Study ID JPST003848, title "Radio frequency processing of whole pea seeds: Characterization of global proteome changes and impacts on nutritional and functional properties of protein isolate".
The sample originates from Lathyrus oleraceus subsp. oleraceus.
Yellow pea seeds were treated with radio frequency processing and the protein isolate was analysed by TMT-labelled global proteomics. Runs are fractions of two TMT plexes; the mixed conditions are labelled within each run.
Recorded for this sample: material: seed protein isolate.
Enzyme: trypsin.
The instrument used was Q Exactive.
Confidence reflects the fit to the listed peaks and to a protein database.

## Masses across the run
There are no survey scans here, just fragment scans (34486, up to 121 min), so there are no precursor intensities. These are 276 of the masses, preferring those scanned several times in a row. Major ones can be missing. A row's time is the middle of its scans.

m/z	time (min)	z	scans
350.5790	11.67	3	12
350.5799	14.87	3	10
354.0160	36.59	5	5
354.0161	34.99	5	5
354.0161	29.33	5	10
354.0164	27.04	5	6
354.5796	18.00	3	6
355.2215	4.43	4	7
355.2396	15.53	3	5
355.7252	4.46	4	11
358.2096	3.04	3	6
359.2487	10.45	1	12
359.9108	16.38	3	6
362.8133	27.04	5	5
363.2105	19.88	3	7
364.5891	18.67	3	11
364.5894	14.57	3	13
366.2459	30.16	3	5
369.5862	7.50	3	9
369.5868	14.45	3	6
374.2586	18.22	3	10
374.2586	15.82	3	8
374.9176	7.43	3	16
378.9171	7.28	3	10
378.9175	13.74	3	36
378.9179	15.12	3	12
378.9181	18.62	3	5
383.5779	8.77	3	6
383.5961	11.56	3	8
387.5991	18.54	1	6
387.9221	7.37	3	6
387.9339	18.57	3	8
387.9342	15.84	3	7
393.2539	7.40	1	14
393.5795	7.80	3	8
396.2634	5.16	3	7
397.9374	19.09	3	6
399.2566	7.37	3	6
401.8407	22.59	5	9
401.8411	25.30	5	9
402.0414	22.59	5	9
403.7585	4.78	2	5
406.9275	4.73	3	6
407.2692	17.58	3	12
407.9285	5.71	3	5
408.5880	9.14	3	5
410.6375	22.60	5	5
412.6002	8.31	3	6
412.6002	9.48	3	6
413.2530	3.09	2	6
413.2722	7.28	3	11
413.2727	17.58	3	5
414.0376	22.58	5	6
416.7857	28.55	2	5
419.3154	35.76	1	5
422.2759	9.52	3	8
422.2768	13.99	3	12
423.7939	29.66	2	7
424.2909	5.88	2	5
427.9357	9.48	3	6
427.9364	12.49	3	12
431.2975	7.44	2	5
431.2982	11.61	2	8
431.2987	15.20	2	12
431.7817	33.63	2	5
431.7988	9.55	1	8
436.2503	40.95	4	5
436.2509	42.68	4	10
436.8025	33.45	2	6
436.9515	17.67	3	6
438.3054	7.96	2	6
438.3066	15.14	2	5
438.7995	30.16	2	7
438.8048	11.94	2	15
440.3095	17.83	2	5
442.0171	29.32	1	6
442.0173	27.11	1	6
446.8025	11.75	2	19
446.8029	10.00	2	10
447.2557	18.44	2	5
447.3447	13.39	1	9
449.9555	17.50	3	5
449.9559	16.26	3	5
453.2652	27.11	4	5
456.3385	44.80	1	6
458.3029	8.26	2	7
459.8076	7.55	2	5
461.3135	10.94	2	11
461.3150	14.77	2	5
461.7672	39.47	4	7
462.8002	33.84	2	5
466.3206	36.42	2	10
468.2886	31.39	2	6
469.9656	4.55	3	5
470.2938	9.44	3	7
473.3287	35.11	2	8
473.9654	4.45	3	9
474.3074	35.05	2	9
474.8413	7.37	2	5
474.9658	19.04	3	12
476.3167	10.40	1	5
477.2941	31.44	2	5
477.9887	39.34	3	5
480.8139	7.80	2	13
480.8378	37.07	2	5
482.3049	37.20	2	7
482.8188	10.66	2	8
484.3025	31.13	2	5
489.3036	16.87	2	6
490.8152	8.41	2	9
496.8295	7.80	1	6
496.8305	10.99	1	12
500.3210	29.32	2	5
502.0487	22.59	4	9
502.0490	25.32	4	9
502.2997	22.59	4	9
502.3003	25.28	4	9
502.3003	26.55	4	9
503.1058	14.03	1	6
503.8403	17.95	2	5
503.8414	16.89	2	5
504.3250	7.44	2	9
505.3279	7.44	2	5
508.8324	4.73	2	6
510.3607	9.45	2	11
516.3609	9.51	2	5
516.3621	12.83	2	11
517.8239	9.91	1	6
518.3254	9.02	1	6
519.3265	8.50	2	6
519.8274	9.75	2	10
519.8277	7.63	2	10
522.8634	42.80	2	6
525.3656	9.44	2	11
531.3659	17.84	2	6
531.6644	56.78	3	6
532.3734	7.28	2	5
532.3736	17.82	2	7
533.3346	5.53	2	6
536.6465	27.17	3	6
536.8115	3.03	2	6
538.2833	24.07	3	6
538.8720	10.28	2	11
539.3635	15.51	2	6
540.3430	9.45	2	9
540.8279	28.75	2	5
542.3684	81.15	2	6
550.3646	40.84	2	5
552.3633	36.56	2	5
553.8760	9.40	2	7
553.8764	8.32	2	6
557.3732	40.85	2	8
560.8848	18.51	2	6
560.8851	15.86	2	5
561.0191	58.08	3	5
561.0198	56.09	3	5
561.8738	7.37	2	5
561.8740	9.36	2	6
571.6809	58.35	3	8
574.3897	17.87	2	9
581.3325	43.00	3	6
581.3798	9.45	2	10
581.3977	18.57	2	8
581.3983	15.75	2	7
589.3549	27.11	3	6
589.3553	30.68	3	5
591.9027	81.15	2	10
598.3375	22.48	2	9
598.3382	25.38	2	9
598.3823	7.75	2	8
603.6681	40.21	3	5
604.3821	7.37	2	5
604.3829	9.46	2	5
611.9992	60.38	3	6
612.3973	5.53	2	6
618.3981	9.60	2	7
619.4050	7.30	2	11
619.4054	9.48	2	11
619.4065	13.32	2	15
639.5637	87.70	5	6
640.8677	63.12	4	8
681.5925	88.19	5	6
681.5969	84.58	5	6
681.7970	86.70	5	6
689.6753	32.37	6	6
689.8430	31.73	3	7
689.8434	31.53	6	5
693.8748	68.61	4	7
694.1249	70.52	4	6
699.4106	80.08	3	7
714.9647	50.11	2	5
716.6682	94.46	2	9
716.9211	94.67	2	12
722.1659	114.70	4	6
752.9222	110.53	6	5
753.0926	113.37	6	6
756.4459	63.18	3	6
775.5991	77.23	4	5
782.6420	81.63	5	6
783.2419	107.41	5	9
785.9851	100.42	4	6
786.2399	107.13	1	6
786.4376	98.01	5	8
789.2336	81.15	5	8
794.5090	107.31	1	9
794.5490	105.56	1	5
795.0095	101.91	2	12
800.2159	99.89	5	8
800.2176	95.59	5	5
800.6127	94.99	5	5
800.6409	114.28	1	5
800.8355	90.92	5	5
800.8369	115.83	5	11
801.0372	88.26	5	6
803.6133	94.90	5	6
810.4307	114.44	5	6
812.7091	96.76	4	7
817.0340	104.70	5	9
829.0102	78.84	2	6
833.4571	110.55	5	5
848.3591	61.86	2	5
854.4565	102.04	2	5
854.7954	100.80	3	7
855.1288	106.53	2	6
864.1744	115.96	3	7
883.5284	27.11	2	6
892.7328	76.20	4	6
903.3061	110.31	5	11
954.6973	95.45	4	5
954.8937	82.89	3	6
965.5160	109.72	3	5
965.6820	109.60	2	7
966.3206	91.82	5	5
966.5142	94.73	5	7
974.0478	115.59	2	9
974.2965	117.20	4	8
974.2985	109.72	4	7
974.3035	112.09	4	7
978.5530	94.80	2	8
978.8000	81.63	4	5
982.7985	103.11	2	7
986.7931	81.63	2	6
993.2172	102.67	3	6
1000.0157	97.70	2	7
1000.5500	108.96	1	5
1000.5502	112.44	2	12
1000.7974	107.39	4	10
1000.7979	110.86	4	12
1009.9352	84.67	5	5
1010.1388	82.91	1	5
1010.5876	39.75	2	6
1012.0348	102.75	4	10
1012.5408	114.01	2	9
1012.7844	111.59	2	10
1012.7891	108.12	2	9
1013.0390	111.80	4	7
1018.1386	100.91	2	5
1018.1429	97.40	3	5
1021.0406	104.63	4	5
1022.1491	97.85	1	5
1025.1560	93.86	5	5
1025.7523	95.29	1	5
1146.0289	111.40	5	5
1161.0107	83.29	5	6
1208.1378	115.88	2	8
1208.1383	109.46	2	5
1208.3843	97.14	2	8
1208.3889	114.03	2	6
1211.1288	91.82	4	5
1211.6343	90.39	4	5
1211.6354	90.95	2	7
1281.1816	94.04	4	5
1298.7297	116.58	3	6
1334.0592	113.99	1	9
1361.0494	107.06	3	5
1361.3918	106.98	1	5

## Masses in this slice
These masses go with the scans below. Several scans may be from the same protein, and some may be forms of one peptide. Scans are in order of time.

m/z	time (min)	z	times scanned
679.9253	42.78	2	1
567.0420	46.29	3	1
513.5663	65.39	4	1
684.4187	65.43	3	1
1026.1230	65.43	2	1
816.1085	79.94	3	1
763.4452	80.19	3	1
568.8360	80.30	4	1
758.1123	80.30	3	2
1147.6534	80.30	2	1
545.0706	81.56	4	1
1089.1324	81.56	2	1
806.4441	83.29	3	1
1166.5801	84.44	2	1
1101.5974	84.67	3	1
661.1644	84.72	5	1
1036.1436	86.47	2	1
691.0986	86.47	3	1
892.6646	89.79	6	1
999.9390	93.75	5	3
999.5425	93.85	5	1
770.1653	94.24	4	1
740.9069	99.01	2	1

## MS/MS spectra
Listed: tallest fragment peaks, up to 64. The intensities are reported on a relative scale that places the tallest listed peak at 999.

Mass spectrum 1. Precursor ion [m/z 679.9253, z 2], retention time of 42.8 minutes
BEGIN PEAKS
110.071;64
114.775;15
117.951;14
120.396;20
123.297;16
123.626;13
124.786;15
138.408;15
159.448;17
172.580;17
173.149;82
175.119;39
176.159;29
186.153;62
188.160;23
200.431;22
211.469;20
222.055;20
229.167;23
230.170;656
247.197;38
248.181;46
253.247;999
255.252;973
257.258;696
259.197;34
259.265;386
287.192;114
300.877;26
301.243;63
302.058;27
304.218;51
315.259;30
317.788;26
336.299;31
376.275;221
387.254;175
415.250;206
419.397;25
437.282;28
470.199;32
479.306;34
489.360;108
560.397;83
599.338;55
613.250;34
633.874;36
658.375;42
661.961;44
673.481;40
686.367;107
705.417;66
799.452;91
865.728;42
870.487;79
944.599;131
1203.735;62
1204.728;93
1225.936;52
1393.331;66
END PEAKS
Fragment ions: 230.170 -> tag ion, 259.197 -> a1, 287.192 -> b1, 376.275 -> y1, 387.254 -> a2, 415.250 -> b2, 489.360 -> y2, 560.397 -> y3, 599.338 -> b4, 658.375 -> a5, 673.481 -> y4, 686.367 -> b5, 799.452 -> b6, 870.487 -> b7, 944.599 -> y7
Matches:
1. (tmt)-GQPSSLALK(tmt), 0.99

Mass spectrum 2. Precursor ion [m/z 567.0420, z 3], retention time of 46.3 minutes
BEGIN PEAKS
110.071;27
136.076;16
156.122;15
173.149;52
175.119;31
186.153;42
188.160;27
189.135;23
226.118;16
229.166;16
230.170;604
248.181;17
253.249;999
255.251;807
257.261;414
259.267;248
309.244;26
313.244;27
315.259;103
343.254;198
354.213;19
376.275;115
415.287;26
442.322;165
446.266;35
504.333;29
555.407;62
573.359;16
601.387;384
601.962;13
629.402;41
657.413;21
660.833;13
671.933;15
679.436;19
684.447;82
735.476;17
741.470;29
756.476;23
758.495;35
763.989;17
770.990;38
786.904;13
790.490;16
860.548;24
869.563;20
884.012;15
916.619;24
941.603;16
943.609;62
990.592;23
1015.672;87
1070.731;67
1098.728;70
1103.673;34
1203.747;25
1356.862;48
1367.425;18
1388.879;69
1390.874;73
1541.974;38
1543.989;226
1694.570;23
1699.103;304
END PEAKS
Fragment ions: 230.170 -> tag ion, 315.259 -> a1, 343.254 -> b1, 376.275 -> y1, 442.322 -> b2, 504.333 -> y2, 555.407 -> b3, 601.387 -> y3, 629.402 -> y7²⁺, 657.413 -> int LEGK(tmt), 684.447 -> b4, 741.470 -> b5, 1015.672 -> y5, 1070.731 -> a6, 1098.728 -> b6, 1356.862 -> y8, 1699.103 -> p
Matches:
1. (tmt)-LVLEGK(tmt)PQK(tmt), 0.99

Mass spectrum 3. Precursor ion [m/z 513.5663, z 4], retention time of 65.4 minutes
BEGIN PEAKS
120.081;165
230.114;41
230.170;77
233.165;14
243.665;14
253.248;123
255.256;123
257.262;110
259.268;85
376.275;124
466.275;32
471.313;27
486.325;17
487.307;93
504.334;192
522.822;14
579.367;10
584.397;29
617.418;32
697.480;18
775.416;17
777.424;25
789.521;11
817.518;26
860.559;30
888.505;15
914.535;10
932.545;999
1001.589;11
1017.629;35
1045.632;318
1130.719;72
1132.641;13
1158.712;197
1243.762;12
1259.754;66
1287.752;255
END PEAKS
Fragment ions: 120.081 -> F immonium, 230.170 -> tag ion, 376.275 -> y1, 486.325 -> y2-H2O, 487.307 -> y2-NH3, 504.334 -> y2, 617.418 -> y3, 789.521 -> a3, 817.518 -> b3, 914.535 -> b4-H2O, 932.545 -> b4, 1017.629 -> a5, 1045.632 -> b5, 1130.719 -> a6, 1158.712 -> b6, 1259.754 -> a7, 1287.752 -> b7
Matches:
1. (tmt)-TK(tmt)EDIIEFIQK(tmt), 0.99

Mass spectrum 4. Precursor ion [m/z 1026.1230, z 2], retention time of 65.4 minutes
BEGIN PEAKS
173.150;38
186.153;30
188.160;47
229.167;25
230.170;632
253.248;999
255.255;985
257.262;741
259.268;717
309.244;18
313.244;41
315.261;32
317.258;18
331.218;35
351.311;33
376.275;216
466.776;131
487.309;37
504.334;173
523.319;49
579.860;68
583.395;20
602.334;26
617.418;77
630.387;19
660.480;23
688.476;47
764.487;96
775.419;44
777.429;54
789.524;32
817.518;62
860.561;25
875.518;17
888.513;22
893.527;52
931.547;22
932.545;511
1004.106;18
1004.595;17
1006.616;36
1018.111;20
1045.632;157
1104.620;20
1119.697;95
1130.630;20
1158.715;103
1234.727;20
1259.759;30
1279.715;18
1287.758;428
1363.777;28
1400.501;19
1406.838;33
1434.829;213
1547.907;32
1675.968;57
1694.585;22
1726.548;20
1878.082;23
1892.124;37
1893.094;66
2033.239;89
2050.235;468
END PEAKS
The same neutral mass as scan 3, at another charge and at about the same time. The peaks in common include that scan's b3, b4, b5, b6, b7, y1, y2 and y3.
Fragment ions: 230.170 -> tag ion, 331.218 -> b1, 376.275 -> y1, 487.309 -> y2-NH3, 504.334 -> y2, 523.319 -> b5²⁺, 579.860 -> b6²⁺, 602.334 -> int K(tmt)ED, 617.418 -> y3, 660.480 -> a2, 688.476 -> b2, 764.487 -> y4, 789.524 -> a3, 817.518 -> b3, 875.518 -> y5-H2O, 893.527 -> y5, 932.545 -> b4, 1006.616 -> y6, 1045.632 -> b5, 1119.697 -> y7, 1158.715 -> b6, 1234.727 -> y8, 1259.759 -> a7, 1287.758 -> b7, 1363.777 -> y9, 1406.838 -> a8, 1434.829 -> b8, 1547.907 -> b9, 1675.968 -> b10
Matches:
1. (tmt)-TK(tmt)EDIIEFIQK(tmt), 0.99

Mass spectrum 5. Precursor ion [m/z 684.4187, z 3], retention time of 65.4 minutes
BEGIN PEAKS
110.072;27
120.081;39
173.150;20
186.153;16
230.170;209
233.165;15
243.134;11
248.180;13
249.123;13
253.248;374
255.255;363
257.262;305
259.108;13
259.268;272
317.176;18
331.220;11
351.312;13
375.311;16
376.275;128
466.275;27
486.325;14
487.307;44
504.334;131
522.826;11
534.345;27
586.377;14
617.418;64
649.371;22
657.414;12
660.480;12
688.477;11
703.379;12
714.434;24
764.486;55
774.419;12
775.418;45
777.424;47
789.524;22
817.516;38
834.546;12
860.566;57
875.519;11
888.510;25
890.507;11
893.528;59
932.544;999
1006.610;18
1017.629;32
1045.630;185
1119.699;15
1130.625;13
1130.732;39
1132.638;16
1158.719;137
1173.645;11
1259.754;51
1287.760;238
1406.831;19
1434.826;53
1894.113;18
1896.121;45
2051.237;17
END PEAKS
The same neutral mass as scan 3, in a different charge state and at about the same time. Shared peaks include scan 3's b3, b4, b5, b6, b7, y1, y2 and y3.
Fragment ions: 120.081 -> F immonium, 230.170 -> tag ion, 243.134 -> int IE, 331.220 -> b1, 376.275 -> y1, 486.325 -> y2-H2O, 487.307 -> y2-NH3, 504.334 -> y2, 617.418 -> y3, 660.480 -> a2, 688.477 -> b2, 764.486 -> y4, 789.524 -> a3, 817.516 -> b3, 875.519 -> y5-H2O, 893.528 -> y5, 932.544 -> b4, 1006.610 -> y6, 1017.629 -> a5, 1045.630 -> b5, 1119.699 -> y7, 1158.719 -> b6, 1259.754 -> a7, 1287.760 -> b7, 1406.831 -> a8, 1434.826 -> b8, 2051.237 -> p
Matches:
1. (tmt)-TK(tmt)EDIIEFIQK(tmt), 0.99

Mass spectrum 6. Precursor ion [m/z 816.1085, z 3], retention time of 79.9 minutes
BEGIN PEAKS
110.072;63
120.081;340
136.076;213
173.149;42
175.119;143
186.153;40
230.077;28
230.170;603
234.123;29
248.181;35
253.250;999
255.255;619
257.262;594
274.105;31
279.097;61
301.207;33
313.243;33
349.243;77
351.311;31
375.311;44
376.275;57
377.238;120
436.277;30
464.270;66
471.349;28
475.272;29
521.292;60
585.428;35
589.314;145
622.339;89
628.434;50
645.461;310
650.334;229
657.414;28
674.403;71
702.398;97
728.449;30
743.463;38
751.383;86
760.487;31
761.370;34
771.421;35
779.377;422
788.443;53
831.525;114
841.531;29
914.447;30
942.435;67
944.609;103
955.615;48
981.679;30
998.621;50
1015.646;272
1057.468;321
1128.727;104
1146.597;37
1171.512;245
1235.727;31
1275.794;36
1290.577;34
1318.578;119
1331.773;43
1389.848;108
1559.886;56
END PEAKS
Fragment ions: 120.081 -> F immonium, 136.076 -> Y immonium, 175.119 -> y1, 230.077 -> int DN, 230.170 -> tag ion, 274.105 -> int SGE, 279.097 -> int YD, 349.243 -> a1, 377.238 -> b1, 436.277 -> a2, 464.270 -> b2, 471.349 -> int K(tmt)L, 521.292 -> b3, 622.339 -> a4, 628.434 -> y3-NH3, 645.461 -> y3, 650.334 -> b4, 657.414 -> int LADK(tmt), 743.463 -> y4-NH3, 751.383 -> a5, 760.487 -> y4, 761.370 -> b5-H2O, 779.377 -> b5, 831.525 -> y5, 914.447 -> a6, 942.435 -> b6, 944.609 -> y6, 998.621 -> y7-NH3, 1015.646 -> y7, 1057.468 -> b7, 1128.727 -> y8, 1171.512 -> b8, 1275.794 -> y9, 1290.577 -> a9, 1318.578 -> b9, 1389.848 -> y10
Matches:
1. (tmt)-FSGEEYDNFLALADK(tmt)LR, 0.99

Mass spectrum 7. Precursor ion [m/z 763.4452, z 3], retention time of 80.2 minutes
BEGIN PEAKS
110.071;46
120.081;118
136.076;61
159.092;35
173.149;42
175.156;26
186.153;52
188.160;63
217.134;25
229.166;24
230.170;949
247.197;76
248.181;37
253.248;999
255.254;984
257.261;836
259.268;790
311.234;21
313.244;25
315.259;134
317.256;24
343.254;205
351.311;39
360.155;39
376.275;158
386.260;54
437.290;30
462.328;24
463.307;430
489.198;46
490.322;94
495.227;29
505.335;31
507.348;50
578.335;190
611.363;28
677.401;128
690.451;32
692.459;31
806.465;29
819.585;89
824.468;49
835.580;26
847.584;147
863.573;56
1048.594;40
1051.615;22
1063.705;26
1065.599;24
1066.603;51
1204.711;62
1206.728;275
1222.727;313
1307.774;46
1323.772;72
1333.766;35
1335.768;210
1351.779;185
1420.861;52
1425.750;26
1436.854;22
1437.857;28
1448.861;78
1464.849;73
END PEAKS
Fragment ions: 120.081 -> F immonium, 230.170 -> tag ion, 315.259 -> a1, 343.254 -> b1, 376.275 -> y1, 462.328 -> a2, 463.307 -> y2, 490.322 -> b2, 578.335 -> y3, 677.401 -> y4, 806.465 -> b9²⁺, 819.585 -> a3, 824.468 -> y5, 847.584 -> b3, 1048.594 -> y7-H2O, 1066.603 -> y7, 1204.711 -> b6-H2O, 1222.727 -> b6, 1323.772 -> a7, 1333.766 -> b7-H2O, 1351.779 -> b7, 1436.854 -> a8, 1437.857 -> a8 isotope, 1464.849 -> b8
Matches:
1. (tmt)-LFK(tmt)P(ox)FDELFVDSK(tmt), 0.70

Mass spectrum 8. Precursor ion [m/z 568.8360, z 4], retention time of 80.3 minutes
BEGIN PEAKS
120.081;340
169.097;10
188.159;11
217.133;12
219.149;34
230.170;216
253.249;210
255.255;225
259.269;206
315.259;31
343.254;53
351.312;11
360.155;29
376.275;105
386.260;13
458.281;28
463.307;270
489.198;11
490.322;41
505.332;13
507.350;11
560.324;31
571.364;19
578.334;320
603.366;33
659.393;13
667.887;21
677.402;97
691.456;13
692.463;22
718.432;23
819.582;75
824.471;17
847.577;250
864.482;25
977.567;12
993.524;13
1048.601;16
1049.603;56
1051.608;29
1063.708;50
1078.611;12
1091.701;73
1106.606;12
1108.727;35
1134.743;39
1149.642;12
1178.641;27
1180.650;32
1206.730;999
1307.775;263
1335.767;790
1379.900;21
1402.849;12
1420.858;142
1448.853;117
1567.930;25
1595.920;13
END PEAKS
Fragment ions: 120.081 -> F immonium, 230.170 -> tag ion, 315.259 -> a1, 343.254 -> b1, 360.155 -> int PFD, 376.275 -> y1, 463.307 -> y2, 489.198 -> int PFDE, 490.322 -> b2, 505.332 -> int FK(tmt), 560.324 -> y3-H2O, 578.334 -> y3, 659.393 -> y4-H2O, 677.402 -> y4, 819.582 -> a3, 824.471 -> y5, 847.577 -> b3, 1063.708 -> a5, 1091.701 -> b5, 1206.730 -> b6, 1307.775 -> a7, 1335.767 -> b7, 1420.858 -> a8, 1448.853 -> b8, 1567.930 -> a9, 1595.920 -> b9
Matches:
1. (tmt)-LFK(tmt)PFDELFVDSK(tmt), 0.99

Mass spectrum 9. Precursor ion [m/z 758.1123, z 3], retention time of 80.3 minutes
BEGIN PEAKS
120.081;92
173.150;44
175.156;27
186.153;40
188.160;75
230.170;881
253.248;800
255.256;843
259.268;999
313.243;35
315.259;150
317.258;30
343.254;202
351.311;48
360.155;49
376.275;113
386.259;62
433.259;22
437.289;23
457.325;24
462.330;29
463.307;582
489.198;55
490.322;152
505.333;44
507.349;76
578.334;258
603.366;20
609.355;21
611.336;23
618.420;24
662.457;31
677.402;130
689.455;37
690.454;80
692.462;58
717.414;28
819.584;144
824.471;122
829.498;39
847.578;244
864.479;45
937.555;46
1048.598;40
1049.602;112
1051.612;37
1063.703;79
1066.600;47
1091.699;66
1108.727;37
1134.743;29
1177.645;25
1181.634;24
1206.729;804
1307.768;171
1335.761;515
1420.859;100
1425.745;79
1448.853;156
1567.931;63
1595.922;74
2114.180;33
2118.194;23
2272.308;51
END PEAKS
Same neutral mass as scan 8, at another charge and at about the same time. Shared peaks include that scan's b7, b8, b9, y1, y2, y3, y4 and y5.
Fragment ions: 120.081 -> F immonium, 230.170 -> tag ion, 315.259 -> a1, 343.254 -> b1, 360.155 -> int PFD, 376.275 -> y1, 462.330 -> a2, 463.307 -> y2, 489.198 -> int PFDE, 490.322 -> b2, 505.333 -> int FK(tmt), 578.334 -> y3, 677.402 -> y4, 717.414 -> int K(tmt)PFD, 819.584 -> a3, 824.471 -> y5, 847.578 -> b3, 937.555 -> y6, 1063.703 -> a5, 1066.600 -> y7, 1091.699 -> b5, 1181.634 -> y8, 1206.729 -> b6, 1307.768 -> a7, 1335.761 -> b7, 1420.859 -> a8, 1425.745 -> y10, 1448.853 -> b8, 1567.931 -> a9, 1595.922 -> b9, 2272.308 -> p
Matches:
1. (tmt)-LFK(tmt)PFDELFVDSK(tmt), 0.99

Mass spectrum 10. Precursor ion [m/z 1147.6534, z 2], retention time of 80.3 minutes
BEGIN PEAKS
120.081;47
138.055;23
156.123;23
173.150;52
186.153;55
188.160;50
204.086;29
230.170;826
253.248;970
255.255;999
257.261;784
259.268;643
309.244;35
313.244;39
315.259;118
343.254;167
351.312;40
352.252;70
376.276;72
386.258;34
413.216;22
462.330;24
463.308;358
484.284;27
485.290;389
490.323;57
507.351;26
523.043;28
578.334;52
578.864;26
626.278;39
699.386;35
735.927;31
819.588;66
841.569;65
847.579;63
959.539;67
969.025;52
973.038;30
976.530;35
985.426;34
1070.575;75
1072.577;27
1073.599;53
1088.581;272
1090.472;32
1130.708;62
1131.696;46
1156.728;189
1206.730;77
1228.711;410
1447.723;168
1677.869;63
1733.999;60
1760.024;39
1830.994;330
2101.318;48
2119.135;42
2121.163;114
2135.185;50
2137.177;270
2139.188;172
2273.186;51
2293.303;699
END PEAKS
Against scan 9, the neutral mass is about 21.98 Da heavier. Recurring here: that scan's b1, b2, b3, b6, y1 and y2. Moved by the same mass: scan 9's y4 to 699.386, y6 to 959.539, y7 to 1088.581, y10 to 1447.723.
Fragment ions: 120.081 -> F immonium, 230.170 -> tag ion, 315.259 -> a1, 343.254 -> b1, 376.276 -> y1, 462.330 -> a2, 463.308 -> y2, 490.323 -> b2, 699.386 -> y4, 819.588 -> a3, 847.579 -> b3, 959.539 -> y6, 976.530 -> y12²⁺, 1070.575 -> y7-H2O, 1088.581 -> y7, 1206.730 -> b6, 1447.723 -> y10
Matches:
1. (tmt)-LFK(tmt)PFDELFVDSK(tmt), carrying a sodium ion in place of a proton (+21.982 Da) at an undetermined site, 0.90

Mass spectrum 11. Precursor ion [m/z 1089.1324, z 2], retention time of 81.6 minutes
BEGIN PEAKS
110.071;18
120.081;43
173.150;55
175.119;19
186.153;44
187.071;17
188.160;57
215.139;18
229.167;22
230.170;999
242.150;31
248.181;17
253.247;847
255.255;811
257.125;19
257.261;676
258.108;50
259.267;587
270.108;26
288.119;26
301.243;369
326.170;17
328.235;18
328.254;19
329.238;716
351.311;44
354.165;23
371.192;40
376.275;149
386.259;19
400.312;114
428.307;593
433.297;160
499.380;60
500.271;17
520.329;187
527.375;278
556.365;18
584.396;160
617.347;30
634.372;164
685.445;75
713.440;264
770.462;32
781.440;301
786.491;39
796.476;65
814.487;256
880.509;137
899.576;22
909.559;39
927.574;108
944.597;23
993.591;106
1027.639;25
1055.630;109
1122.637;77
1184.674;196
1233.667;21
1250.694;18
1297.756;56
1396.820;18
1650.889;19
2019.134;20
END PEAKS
Fragment ions: 120.081 -> F immonium, 187.071 -> int GE, 215.139 -> int TL, 230.170 -> tag ion, 242.150 -> int LQ, 258.108 -> int QE, 270.108 -> int GET-H2O, 288.119 -> int GET, 301.243 -> a1, 329.238 -> b1, 371.192 -> int LQE, 376.275 -> y1, 400.312 -> a2, 428.307 -> b2, 433.297 -> y2, 499.380 -> a3, 520.329 -> y3, 527.375 -> b3, 584.396 -> b4, 617.347 -> y4-NH3, 634.372 -> y4, 685.445 -> a5, 713.440 -> b5, 781.440 -> y5, 786.491 -> a6, 796.476 -> b6-H2O, 814.487 -> b6, 880.509 -> y6, 899.576 -> a7, 909.559 -> b7-H2O, 927.574 -> b7, 993.591 -> y7, 1027.639 -> a8, 1055.630 -> b8, 1122.637 -> y8, 1184.674 -> b9, 1233.667 -> y9-NH3, 1250.694 -> y9, 1297.756 -> b10, 1396.820 -> b11, 1650.889 -> y13
Matches:
1. (tmt)-VVVGETLQEIVFNSGK(tmt), 0.99

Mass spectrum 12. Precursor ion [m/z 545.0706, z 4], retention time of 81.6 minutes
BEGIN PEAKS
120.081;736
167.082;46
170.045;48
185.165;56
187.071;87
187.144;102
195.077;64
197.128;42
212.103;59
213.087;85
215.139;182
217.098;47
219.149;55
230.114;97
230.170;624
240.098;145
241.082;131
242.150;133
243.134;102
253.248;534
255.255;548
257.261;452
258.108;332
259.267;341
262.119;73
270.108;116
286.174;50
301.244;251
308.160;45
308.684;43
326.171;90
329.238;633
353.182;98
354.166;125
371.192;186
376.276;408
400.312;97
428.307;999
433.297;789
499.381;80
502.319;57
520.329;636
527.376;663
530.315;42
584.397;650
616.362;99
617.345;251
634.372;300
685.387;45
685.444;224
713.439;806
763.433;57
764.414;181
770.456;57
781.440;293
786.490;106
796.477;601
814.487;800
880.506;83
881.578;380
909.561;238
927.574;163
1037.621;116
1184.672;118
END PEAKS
Same neutral mass as scan 11, in a different charge state and at about the same time. The peaks in common include scan 11's b7, b9, y1, y2, y3, y4, y5 and y6.
Fragment ions: 120.081 -> F immonium, 187.071 -> int GE, 187.144 -> int TL-CO, 197.128 -> int TL-H2O, 215.139 -> int TL, 230.114 -> int QE-CO, 230.170 -> tag ion, 240.098 -> int QE-H2O, 242.150 -> int LQ, 243.134 -> int EI, 258.108 -> int QE, 262.119 -> int FN, 301.244 -> a1, 308.684 -> y4-H2O²⁺, 329.238 -> b1, 353.182 -> int LQE-H2O, 371.192 -> int LQE, 376.276 -> y1, 400.312 -> a2, 428.307 -> b2, 433.297 -> y2, 499.381 -> a3, 502.319 -> y3-H2O, 520.329 -> y3, 527.376 -> b3, 584.397 -> b4, 616.362 -> y4-H2O, 617.345 -> y4-NH3, 634.372 -> y4, 685.444 -> a5, 713.439 -> b5, 763.433 -> y5-H2O, 764.414 -> y5-NH3, 781.440 -> y5, 786.490 -> a6, 796.477 -> b6-H2O, 814.487 -> b6, 880.506 -> y6, 909.561 -> b7-H2O, 927.574 -> b7, 1037.621 -> b8-H2O, 1184.672 -> b9
Matches:
1. (tmt)-VVVGETLQEIVFNSGK(tmt), 0.99

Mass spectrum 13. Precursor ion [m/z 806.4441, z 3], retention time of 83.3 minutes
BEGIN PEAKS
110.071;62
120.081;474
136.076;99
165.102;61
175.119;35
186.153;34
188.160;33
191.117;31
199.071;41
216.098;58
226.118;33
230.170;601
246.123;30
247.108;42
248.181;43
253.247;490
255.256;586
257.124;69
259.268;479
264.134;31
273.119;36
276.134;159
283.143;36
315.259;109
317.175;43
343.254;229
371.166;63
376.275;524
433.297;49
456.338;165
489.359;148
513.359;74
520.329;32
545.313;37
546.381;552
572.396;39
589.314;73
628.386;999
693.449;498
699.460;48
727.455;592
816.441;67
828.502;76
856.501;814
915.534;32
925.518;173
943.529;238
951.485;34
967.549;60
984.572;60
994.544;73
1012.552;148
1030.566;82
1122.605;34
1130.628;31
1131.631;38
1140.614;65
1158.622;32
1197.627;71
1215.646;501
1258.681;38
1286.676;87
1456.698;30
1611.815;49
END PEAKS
Fragment ions: 120.081 -> F immonium, 136.076 -> Y immonium, 216.098 -> int SQ, 230.170 -> tag ion, 257.124 -> int QGA, 273.119 -> int SQG, 276.134 -> int FQ, 315.259 -> a1, 343.254 -> b1, 376.275 -> y1, 456.338 -> b2, 489.359 -> y2, 513.359 -> b3, 546.381 -> y3, 628.386 -> b4, 693.449 -> y4, 699.460 -> a5, 727.455 -> b5, 828.502 -> a6, 856.501 -> b6, 915.534 -> a7, 925.518 -> b7-H2O, 943.529 -> b7, 967.549 -> y6-NH3, 984.572 -> y6, 1012.552 -> b8-H2O, 1030.566 -> b8, 1130.628 -> a9, 1131.631 -> y7, 1140.614 -> b9-H2O, 1158.622 -> b9, 1197.627 -> b10-H2O, 1215.646 -> b10, 1258.681 -> a11, 1286.676 -> b11
Matches:
1. (tmt)-LIGDVESSQGAFQYFGLK(tmt), 0.99

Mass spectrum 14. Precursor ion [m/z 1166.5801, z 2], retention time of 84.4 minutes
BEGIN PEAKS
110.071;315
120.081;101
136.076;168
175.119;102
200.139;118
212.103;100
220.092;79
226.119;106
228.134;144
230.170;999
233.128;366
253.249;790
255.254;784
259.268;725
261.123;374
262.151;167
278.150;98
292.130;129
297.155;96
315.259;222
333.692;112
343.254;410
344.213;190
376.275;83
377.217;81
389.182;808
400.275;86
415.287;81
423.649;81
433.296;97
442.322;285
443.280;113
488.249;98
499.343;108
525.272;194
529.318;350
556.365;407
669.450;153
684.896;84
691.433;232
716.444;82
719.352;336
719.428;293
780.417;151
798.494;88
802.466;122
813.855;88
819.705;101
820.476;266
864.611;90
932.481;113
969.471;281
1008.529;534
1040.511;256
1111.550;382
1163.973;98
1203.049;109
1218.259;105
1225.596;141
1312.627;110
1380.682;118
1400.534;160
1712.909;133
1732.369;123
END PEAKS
Fragment ions: 110.071 -> H immonium, 120.081 -> F immonium, 136.076 -> Y immonium, 230.170 -> tag ion, 344.213 -> b1, 376.275 -> y1, 415.287 -> a2, 443.280 -> b2, 525.272 -> y2, 556.365 -> b3, 669.450 -> b4, 719.352 -> y4, 798.494 -> b5
Matches:
1. [+229.1629]-NVLLEFYAPWC[+45.9877]GHC[+45.9877]K[+229.1629] with an M+2 precursor, 0.75

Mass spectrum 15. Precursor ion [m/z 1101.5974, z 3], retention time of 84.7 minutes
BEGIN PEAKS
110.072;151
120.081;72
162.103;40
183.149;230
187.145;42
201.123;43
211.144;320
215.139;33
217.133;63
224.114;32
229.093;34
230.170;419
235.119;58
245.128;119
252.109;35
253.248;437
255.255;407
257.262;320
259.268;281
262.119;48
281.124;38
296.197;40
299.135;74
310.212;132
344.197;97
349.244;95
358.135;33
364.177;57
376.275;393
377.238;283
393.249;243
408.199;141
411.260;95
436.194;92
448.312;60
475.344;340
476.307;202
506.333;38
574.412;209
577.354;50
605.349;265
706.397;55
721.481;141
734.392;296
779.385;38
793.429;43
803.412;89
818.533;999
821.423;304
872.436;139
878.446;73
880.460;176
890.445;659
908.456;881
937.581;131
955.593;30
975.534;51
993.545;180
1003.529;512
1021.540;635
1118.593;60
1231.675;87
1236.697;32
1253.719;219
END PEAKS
Fragment ions: 110.072 -> H immonium, 120.081 -> F immonium, 183.149 -> int IP-CO, 187.145 -> int TI-CO, 201.123 -> int SI, 211.144 -> int IP, 215.139 -> int TI, 217.133 -> int PF-CO, 229.093 -> int NN, 230.170 -> tag ion, 235.119 -> int HP, 245.128 -> int PF, 262.119 -> int FN, 310.212 -> int PLV, 344.197 -> int PFV, 349.244 -> a1, 358.135 -> int NNE, 376.275 -> y1, 377.238 -> b1, 411.260 -> int SIPL, 448.312 -> a2, 475.344 -> y2, 476.307 -> b2, 574.412 -> y3, 577.354 -> a3, 605.349 -> b3, 706.397 -> a4, 721.481 -> y4, 734.392 -> b4, 793.429 -> a5, 803.412 -> b5-H2O, 818.533 -> y5, 821.423 -> b5, 880.460 -> a6, 890.445 -> b6-H2O, 908.456 -> b6, 955.593 -> y6, 993.545 -> a7, 1003.529 -> b7-H2O, 1021.540 -> b7, 1118.593 -> b8, 1231.675 -> b9, 1236.697 -> y9-H2O
Matches:
1. (tmt)-FVEESSIPLVTIFNNEPSDHPFVVK(tmt), 0.85
2. (tmt)-FVEESSIPLVTIFNNEPSNHPFVVK(tmt) with an M+1 precursor, 0.15

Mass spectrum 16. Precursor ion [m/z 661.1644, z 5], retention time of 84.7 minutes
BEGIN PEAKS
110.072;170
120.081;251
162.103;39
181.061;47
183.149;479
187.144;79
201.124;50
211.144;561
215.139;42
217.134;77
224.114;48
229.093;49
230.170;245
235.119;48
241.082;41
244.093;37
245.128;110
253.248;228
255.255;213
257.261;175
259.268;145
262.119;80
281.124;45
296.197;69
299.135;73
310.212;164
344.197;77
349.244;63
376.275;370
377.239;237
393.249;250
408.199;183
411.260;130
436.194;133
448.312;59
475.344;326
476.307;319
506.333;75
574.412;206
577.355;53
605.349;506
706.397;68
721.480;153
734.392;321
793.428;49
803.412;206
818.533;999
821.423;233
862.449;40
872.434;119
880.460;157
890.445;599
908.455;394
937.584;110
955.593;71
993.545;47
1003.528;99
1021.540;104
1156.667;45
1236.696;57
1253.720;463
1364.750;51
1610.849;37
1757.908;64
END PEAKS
Fragment ions: 110.072 -> H immonium, 120.081 -> F immonium, 183.149 -> int IP-CO, 187.144 -> int TI-CO, 201.124 -> int SI, 211.144 -> int IP, 215.139 -> int TI, 217.134 -> int PF-CO, 229.093 -> int NN, 230.170 -> tag ion, 235.119 -> int HP, 244.093 -> int NE, 245.128 -> int PF, 262.119 -> int FN, 281.124 -> int PSN-H2O, 299.135 -> int PSN, 310.212 -> int PLV, 344.197 -> int PFV, 349.244 -> a1, 376.275 -> y1, 377.239 -> b1, 411.260 -> int SIPL, 436.194 -> int PSNH, 448.312 -> a2, 475.344 -> y2, 476.307 -> b2, 574.412 -> y3, 577.355 -> a3, 605.349 -> b3, 706.397 -> a4, 721.480 -> y4, 734.392 -> b4, 793.428 -> a5, 803.412 -> b5-H2O, 818.533 -> y5, 821.423 -> b5, 880.460 -> a6, 890.445 -> b6-H2O, 908.455 -> b6, 955.593 -> y6, 993.545 -> a7, 1003.528 -> b7-H2O, 1021.540 -> b7, 1156.667 -> y8, 1236.696 -> y9-NH3, 1253.720 -> y9, 1364.750 -> y10-H2O, 1610.849 -> y12, 1757.908 -> y13
Matches:
1. (tmt)-FVEESSIPLVTIFNNEPSNHPFVVK(tmt), 0.99

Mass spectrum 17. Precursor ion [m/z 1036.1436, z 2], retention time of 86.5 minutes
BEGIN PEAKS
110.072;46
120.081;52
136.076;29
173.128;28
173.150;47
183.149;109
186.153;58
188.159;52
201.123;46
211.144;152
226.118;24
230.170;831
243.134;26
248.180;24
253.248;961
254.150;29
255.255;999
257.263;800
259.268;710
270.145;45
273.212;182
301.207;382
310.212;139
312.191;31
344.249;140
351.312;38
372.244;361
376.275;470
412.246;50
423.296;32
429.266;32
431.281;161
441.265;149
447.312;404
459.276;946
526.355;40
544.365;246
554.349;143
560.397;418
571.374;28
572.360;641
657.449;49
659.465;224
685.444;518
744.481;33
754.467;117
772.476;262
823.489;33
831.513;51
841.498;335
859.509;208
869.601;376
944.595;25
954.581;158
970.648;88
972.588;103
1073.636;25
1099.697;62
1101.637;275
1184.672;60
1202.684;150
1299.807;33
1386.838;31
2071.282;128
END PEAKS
Fragment ions: 173.128 -> int SI-CO, 183.149 -> int PI-CO, 201.123 -> int SI, 211.144 -> int PI, 230.170 -> tag ion, 243.134 -> int LE, 273.212 -> a1, 301.207 -> b1, 310.212 -> int PIV, 312.191 -> int TPI, 344.249 -> a2, 372.244 -> b2, 376.275 -> y1, 423.296 -> int PIVL, 431.281 -> a3, 441.265 -> b3-H2O, 447.312 -> y2, 459.276 -> b3, 544.365 -> a4, 554.349 -> b4-H2O, 560.397 -> y3, 572.360 -> b4, 657.449 -> a5, 659.465 -> y4, 685.444 -> b5, 744.481 -> a6, 754.467 -> b6-H2O, 772.476 -> b6, 831.513 -> a7, 841.498 -> b7-H2O, 859.509 -> b7, 869.601 -> y6, 944.595 -> a8, 954.581 -> b8-H2O, 970.648 -> y7, 972.588 -> b8, 1073.636 -> a9, 1099.697 -> y8, 1101.637 -> b9, 1184.672 -> b10-H2O, 1202.684 -> b10, 1299.807 -> y10, 1386.838 -> y11, 2071.282 -> p
Matches:
1. (tmt)-AASILSSLETPIVLAK(tmt), 0.99

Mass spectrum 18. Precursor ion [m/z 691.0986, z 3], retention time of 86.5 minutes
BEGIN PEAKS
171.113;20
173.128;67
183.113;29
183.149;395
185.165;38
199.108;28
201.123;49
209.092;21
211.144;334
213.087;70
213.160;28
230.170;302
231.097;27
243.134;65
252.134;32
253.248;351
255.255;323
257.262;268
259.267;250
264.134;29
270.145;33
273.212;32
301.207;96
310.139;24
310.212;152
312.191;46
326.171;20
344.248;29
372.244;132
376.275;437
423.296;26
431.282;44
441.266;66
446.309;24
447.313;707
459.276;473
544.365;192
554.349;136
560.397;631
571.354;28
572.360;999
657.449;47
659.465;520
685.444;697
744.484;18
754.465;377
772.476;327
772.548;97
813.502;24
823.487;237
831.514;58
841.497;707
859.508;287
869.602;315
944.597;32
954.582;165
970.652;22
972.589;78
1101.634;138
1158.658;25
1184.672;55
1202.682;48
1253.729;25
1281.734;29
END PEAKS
Same neutral mass as scan 17, at another charge and at about the same time. Shared peaks include scan 17's b9, b10, y1, y2, y3, y4, y6 and y7.
Fragment ions: 171.113 -> int TP-CO, 173.128 -> int SI-CO, 183.113 -> int SI-H2O, 183.149 -> int PI-CO, 185.165 -> int IV-CO, 199.108 -> int TP, 201.123 -> int SI, 211.144 -> int PI, 213.087 -> int ET-H2O, 213.160 -> int IV, 230.170 -> tag ion, 231.097 -> int ET, 243.134 -> int LE, 273.212 -> a1, 301.207 -> b1, 310.212 -> int PIV, 312.191 -> int TPI, 344.248 -> a2, 372.244 -> b2, 376.275 -> y1, 423.296 -> int PIVL, 431.282 -> a3, 441.266 -> b3-H2O, 447.313 -> y2, 459.276 -> b3, 544.365 -> a4, 554.349 -> b4-H2O, 560.397 -> y3, 572.360 -> b4, 657.449 -> a5, 659.465 -> y4, 685.444 -> b5, 744.484 -> a6, 754.465 -> b6-H2O, 772.476 -> b6, 772.548 -> y5, 831.514 -> a7, 841.497 -> b7-H2O, 859.508 -> b7, 869.602 -> y6, 944.597 -> a8, 954.582 -> b8-H2O, 970.652 -> y7, 972.589 -> b8, 1101.634 -> b9, 1184.672 -> b10-H2O, 1202.682 -> b10, 1281.734 -> b11-H2O
Matches:
1. (tmt)-AASILSSLETPIVLAK(tmt), 0.99

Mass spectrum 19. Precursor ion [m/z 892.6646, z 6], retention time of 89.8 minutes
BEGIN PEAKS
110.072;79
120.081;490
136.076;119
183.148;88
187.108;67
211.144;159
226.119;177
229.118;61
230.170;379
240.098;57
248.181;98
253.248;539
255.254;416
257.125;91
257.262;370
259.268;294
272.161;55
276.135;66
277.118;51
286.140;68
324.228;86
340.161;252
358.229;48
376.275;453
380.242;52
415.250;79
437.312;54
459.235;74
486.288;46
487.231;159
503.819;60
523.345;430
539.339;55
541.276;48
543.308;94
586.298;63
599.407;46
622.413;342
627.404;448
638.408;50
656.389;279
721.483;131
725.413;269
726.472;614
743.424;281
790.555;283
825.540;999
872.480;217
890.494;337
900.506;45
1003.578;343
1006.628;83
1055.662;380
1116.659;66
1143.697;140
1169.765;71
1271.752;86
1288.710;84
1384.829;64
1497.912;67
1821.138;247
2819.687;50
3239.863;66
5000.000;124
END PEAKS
Fragment ions: 110.072 -> H immonium, 120.081 -> F immonium, 136.076 -> Y immonium, 230.170 -> tag ion, 257.125 -> int QGA, 276.135 -> int GAF, 286.140 -> int IGD, 324.228 -> int PLI, 358.229 -> b1, 376.275 -> y1, 437.312 -> int PLII, 486.288 -> b2, 503.819 -> y5²⁺, 543.308 -> b3, 656.389 -> b4, 725.413 -> b5-H2O, 743.424 -> b5, 790.555 -> y3, 872.480 -> b6-H2O, 890.494 -> b6, 1003.578 -> b7, 1006.628 -> y5, 1116.659 -> b8, 1143.697 -> y6, 1271.752 -> y7, 1288.710 -> b10, 1384.829 -> y8, 1497.912 -> y9, 1821.138 -> y12, 2819.687 -> y19, 3239.863 -> y22-H2O
Matches:
1. (tmt)-QQGISFLIGDVESSQGAFQYFGLK(tmt)EDQVPLIIIQHTDGK(tmt)K(tmt), 0.90

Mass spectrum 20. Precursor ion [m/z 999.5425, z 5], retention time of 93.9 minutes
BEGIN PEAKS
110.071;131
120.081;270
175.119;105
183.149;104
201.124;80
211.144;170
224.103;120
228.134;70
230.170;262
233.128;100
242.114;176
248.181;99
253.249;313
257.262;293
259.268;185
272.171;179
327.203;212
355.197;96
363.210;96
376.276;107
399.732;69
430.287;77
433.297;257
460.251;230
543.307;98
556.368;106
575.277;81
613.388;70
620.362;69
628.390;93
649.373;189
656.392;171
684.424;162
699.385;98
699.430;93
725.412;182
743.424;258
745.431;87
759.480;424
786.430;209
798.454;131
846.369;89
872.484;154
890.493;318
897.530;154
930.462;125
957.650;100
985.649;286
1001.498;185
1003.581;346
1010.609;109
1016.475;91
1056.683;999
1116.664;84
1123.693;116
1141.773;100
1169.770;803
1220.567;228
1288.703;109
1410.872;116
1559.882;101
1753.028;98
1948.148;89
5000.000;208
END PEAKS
Against scan 19, the neutral mass is about 357.27 Da lighter. Shared peaks include scan 19's b3, b4, b5, b6, b7, b8, b10 and y1. Shifted by that mass: that scan's y3 to 433.297 (y2 here), y5 to 649.373 (y4 here), y6 to 786.430 (y5 here).
Fragment ions: 110.071 -> H immonium, 120.081 -> F immonium, 230.170 -> tag ion, 376.276 -> y1, 433.297 -> y2, 543.307 -> b3, 649.373 -> y4, 656.392 -> b4, 725.412 -> b5-H2O, 743.424 -> b5, 786.430 -> y5, 872.484 -> b6-H2O, 890.493 -> b6, 1003.581 -> b7, 1116.664 -> b8, 1288.703 -> b10, 1559.882 -> y23²⁺
Matches:
1. (tmt)-QQGISFLIGDVESSQGAFQYFGLK(tmt)EDQVPLIIIQHTDGK(tmt), 0.90

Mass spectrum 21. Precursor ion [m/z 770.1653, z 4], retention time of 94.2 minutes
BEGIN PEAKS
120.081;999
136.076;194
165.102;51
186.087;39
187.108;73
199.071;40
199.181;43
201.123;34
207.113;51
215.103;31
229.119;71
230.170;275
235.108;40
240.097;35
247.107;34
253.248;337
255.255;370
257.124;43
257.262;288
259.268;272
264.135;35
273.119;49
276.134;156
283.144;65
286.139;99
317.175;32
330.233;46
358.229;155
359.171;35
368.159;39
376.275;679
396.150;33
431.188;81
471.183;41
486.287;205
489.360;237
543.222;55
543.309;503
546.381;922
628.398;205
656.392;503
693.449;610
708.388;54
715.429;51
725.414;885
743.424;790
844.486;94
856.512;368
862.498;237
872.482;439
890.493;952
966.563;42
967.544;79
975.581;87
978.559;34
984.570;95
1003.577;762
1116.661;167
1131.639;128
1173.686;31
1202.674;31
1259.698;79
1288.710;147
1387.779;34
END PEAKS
Against scan 13, the neutral mass is about 660.32 Da heavier. Shared peaks include scan 13's y1, y2, y3, y4, y6 and y7. Shifted by that mass: scan 13's b1 to 1003.577 (b7 here), b2 to 1116.661 (b8 here), b3 to 1173.686 (b9 here), b4 to 1288.710 (b10 here), b5 to 1387.779 (b11 here).
Fragment ions: 120.081 -> F immonium, 136.076 -> Y immonium, 186.087 -> int QG, 187.108 -> int DV-CO, 201.123 -> int IS, 207.113 -> int SF-CO, 215.103 -> int DV, 229.119 -> int VE, 230.170 -> tag ion, 235.108 -> int SF, 257.124 -> int QGA, 273.119 -> int SQG, 276.134 -> int FQ, 286.139 -> int IGD, 330.233 -> a1, 358.229 -> b1, 368.159 -> int YFG, 376.275 -> y1, 486.287 -> b2, 489.360 -> y2, 543.309 -> b3, 546.381 -> y3, 628.398 -> a4, 656.392 -> b4, 693.449 -> y4, 715.429 -> a5, 725.414 -> b5-H2O, 743.424 -> b5, 856.512 -> y5, 862.498 -> a6, 872.482 -> b6-H2O, 890.493 -> b6, 967.544 -> y6-NH3, 975.581 -> a7, 984.570 -> y6, 1003.577 -> b7, 1116.661 -> b8, 1131.639 -> y7, 1173.686 -> b9, 1202.674 -> y8, 1259.698 -> y9, 1288.710 -> b10, 1387.779 -> b11
Matches:
1. (tmt)-QQGISFLIGDVESSQGAFQYFGLK(tmt), 0.99

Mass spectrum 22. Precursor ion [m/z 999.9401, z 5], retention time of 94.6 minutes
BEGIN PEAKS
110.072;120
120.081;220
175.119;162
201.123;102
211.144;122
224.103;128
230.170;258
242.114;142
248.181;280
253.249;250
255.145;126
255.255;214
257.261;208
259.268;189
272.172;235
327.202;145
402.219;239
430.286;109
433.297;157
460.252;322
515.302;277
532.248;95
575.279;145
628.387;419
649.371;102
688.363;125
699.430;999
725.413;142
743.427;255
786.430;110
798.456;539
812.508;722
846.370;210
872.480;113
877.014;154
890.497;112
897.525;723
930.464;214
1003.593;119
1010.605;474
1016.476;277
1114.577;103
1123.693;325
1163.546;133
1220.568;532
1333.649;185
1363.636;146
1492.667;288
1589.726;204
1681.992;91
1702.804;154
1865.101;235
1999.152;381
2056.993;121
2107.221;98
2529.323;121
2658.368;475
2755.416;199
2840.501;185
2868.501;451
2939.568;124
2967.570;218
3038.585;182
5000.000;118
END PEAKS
Fragment ions: 110.072 -> H immonium, 120.081 -> F immonium, 230.170 -> tag ion, 433.297 -> y2, 649.371 -> y4, 725.413 -> b5-H2O, 743.427 -> b5, 786.430 -> y5, 872.480 -> b6-H2O, 890.497 -> b6, 1003.593 -> b7
Matches:
1. (tmt)-QQGISFLIGDVESSQGAFQYFGLK(tmt)EDQVPLIIIQHTDGK(tmt) with an M+2 precursor, 0.15
2. (tmt)-QQGISFLIGDVESSQGAFQYFGLK(tmt)EDQVPLIIIQ(deam)HTDGK(tmt) with an M+1 precursor, 0.10
3. (tmt)-QQGISFLIGDVESSQGAFQYFGLK(tmt)EDQ(deam)VPLIIIQHTDGK(tmt) with an M+1 precursor, 0.10
4. (tmt)-QQGISFLIGDVESSQ(deam)GAFQYFGLK(tmt)EDQVPLIIIQHTDGK(tmt) with an M+1 precursor, 0.10

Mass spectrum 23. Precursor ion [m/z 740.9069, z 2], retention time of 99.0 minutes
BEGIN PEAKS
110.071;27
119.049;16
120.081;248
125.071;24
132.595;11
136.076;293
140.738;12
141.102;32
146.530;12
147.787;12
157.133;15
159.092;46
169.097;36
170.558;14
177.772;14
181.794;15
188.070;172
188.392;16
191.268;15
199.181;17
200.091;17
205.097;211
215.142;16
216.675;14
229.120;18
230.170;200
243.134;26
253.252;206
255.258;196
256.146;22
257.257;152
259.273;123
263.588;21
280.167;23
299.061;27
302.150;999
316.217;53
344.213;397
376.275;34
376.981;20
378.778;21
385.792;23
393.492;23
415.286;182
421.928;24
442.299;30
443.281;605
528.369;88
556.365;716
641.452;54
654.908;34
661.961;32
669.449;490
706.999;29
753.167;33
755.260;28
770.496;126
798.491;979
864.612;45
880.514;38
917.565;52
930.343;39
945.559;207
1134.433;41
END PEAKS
Fragment ions: 120.081 -> F immonium, 136.076 -> Y immonium, 141.102 -> int AP-CO, 159.092 -> W immonium, 169.097 -> int AP, 205.097 -> y1, 230.170 -> tag ion, 243.134 -> int LE, 302.150 -> y2, 316.217 -> a1, 344.213 -> b1, 415.286 -> a2, 443.281 -> b2, 528.369 -> a3, 556.365 -> b3, 641.452 -> a4, 669.449 -> b4, 770.496 -> a5, 798.491 -> b5, 917.565 -> a6, 945.559 -> b6
Matches:
1. (tmt)-NVLLEFYAPW, 0.99

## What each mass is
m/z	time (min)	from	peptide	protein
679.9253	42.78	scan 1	(tmt)-GQPSSLALK(tmt)	Protein FATTY ACID EXPORT 3, chloroplastic (A0A9D4XY60)
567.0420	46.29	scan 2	(tmt)-LVLEGK(tmt)PQK(tmt)	Protein FATTY ACID EXPORT 3, chloroplastic (A0A9D4XY60)
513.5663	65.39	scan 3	(tmt)-TK(tmt)EDIIEFIQK(tmt)	Protein disulfide-isomerase (A0A9D4WP68)
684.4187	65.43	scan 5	(tmt)-TK(tmt)EDIIEFIQK(tmt)	Protein disulfide-isomerase (A0A9D4WP68)
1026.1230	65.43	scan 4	(tmt)-TK(tmt)EDIIEFIQK(tmt)	Protein disulfide-isomerase (A0A9D4WP68)
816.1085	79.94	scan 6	(tmt)-FSGEEYDNFLALADK(tmt)LR	Protein disulfide-isomerase (A0A9D4WP68)
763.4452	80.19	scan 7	(tmt)-LFK(tmt)P(ox)FDELFVDSK(tmt) (uncertain)	Protein disulfide-isomerase (A0A9D4WP68), if the peptide is right
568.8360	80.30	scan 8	(tmt)-LFK(tmt)PFDELFVDSK(tmt)	Protein disulfide-isomerase (A0A9D4WP68)
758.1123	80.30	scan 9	(tmt)-LFK(tmt)PFDELFVDSK(tmt)	Protein disulfide-isomerase (A0A9D4WP68)
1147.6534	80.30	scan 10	(tmt)-LFK(tmt)PFDELFVDSK(tmt) with a sodium ion in place of a proton (+21.982 Da) (unlocalised)	Protein disulfide-isomerase (A0A9D4WP68)
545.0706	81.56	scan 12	(tmt)-VVVGETLQEIVFNSGK(tmt)	Protein disulfide-isomerase (A0A9D4WP68)
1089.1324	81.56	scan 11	(tmt)-VVVGETLQEIVFNSGK(tmt)	Protein disulfide-isomerase (A0A9D4WP68)
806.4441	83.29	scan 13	(tmt)-LIGDVESSQGAFQYFGLK(tmt)	Protein disulfide-isomerase (A0A9D4WP68)
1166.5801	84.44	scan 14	[+229.1629]-NVLLEFYAPWC[+45.9877]GHC[+45.9877]K[+229.1629] with an M+2 precursor (uncertain)	Protein disulfide-isomerase (A0A9D4WP68), if the peptide is right
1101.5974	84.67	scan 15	(tmt)-FVEESSIPLVTIFNNEPSDHPFVVK(tmt)	Protein disulfide-isomerase (A0A9D4WP68) (or a close relative)
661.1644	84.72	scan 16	(tmt)-FVEESSIPLVTIFNNEPSNHPFVVK(tmt)	Protein disulfide-isomerase (A0A9D4WP68)
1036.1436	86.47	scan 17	(tmt)-AASILSSLETPIVLAK(tmt)	Protein disulfide-isomerase (A0A9D4WP68)
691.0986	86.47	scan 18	(tmt)-AASILSSLETPIVLAK(tmt)	Protein disulfide-isomerase (A0A9D4WP68)
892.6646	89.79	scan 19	(tmt)-QQGISFLIGDVESSQGAFQYFGLK(tmt)EDQVPLIIIQHTDGK(tmt)K(tmt)	Protein disulfide-isomerase (A0A9D4WP68)
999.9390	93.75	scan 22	(tmt)-QQGISFLIGDVESSQGAFQYFGLK(tmt)EDQVPLIIIQHTDGK(tmt) with an M+2 precursor (only a guess)	Protein disulfide-isomerase (A0A9D4WP68), if the peptide is right
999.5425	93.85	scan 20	(tmt)-QQGISFLIGDVESSQGAFQYFGLK(tmt)EDQVPLIIIQHTDGK(tmt)	Protein disulfide-isomerase (A0A9D4WP68)
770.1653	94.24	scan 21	(tmt)-QQGISFLIGDVESSQGAFQYFGLK(tmt)	Protein disulfide-isomerase (A0A9D4WP68)
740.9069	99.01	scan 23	(tmt)-NVLLEFYAPW	Protein disulfide-isomerase (A0A9D4WP68)

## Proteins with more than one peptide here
- Scans 1 and 2: 2 peptides of Protein FATTY ACID EXPORT 3, chloroplastic (KIW84_033921, A0A9D4XY60). These scans cover residues 241-249 and 289-297 of its 307 residues.
- Scans 3, 4, 5, 6, 8, 9, 10, 11, 12, 13, 15, 16, 17, 18, 19, 20, 21 and 23: 12 peptides of Protein disulfide-isomerase (KIW84_052612, A0A9D4WP68). These scans cover residues 73-88, 172-188, 216-228, 238-262, 298-337, 379-404 and 470-480 of its 510 residues. 1 of the peptides could also come from a close relative. Scans 7, 14 and 22 may belong here too.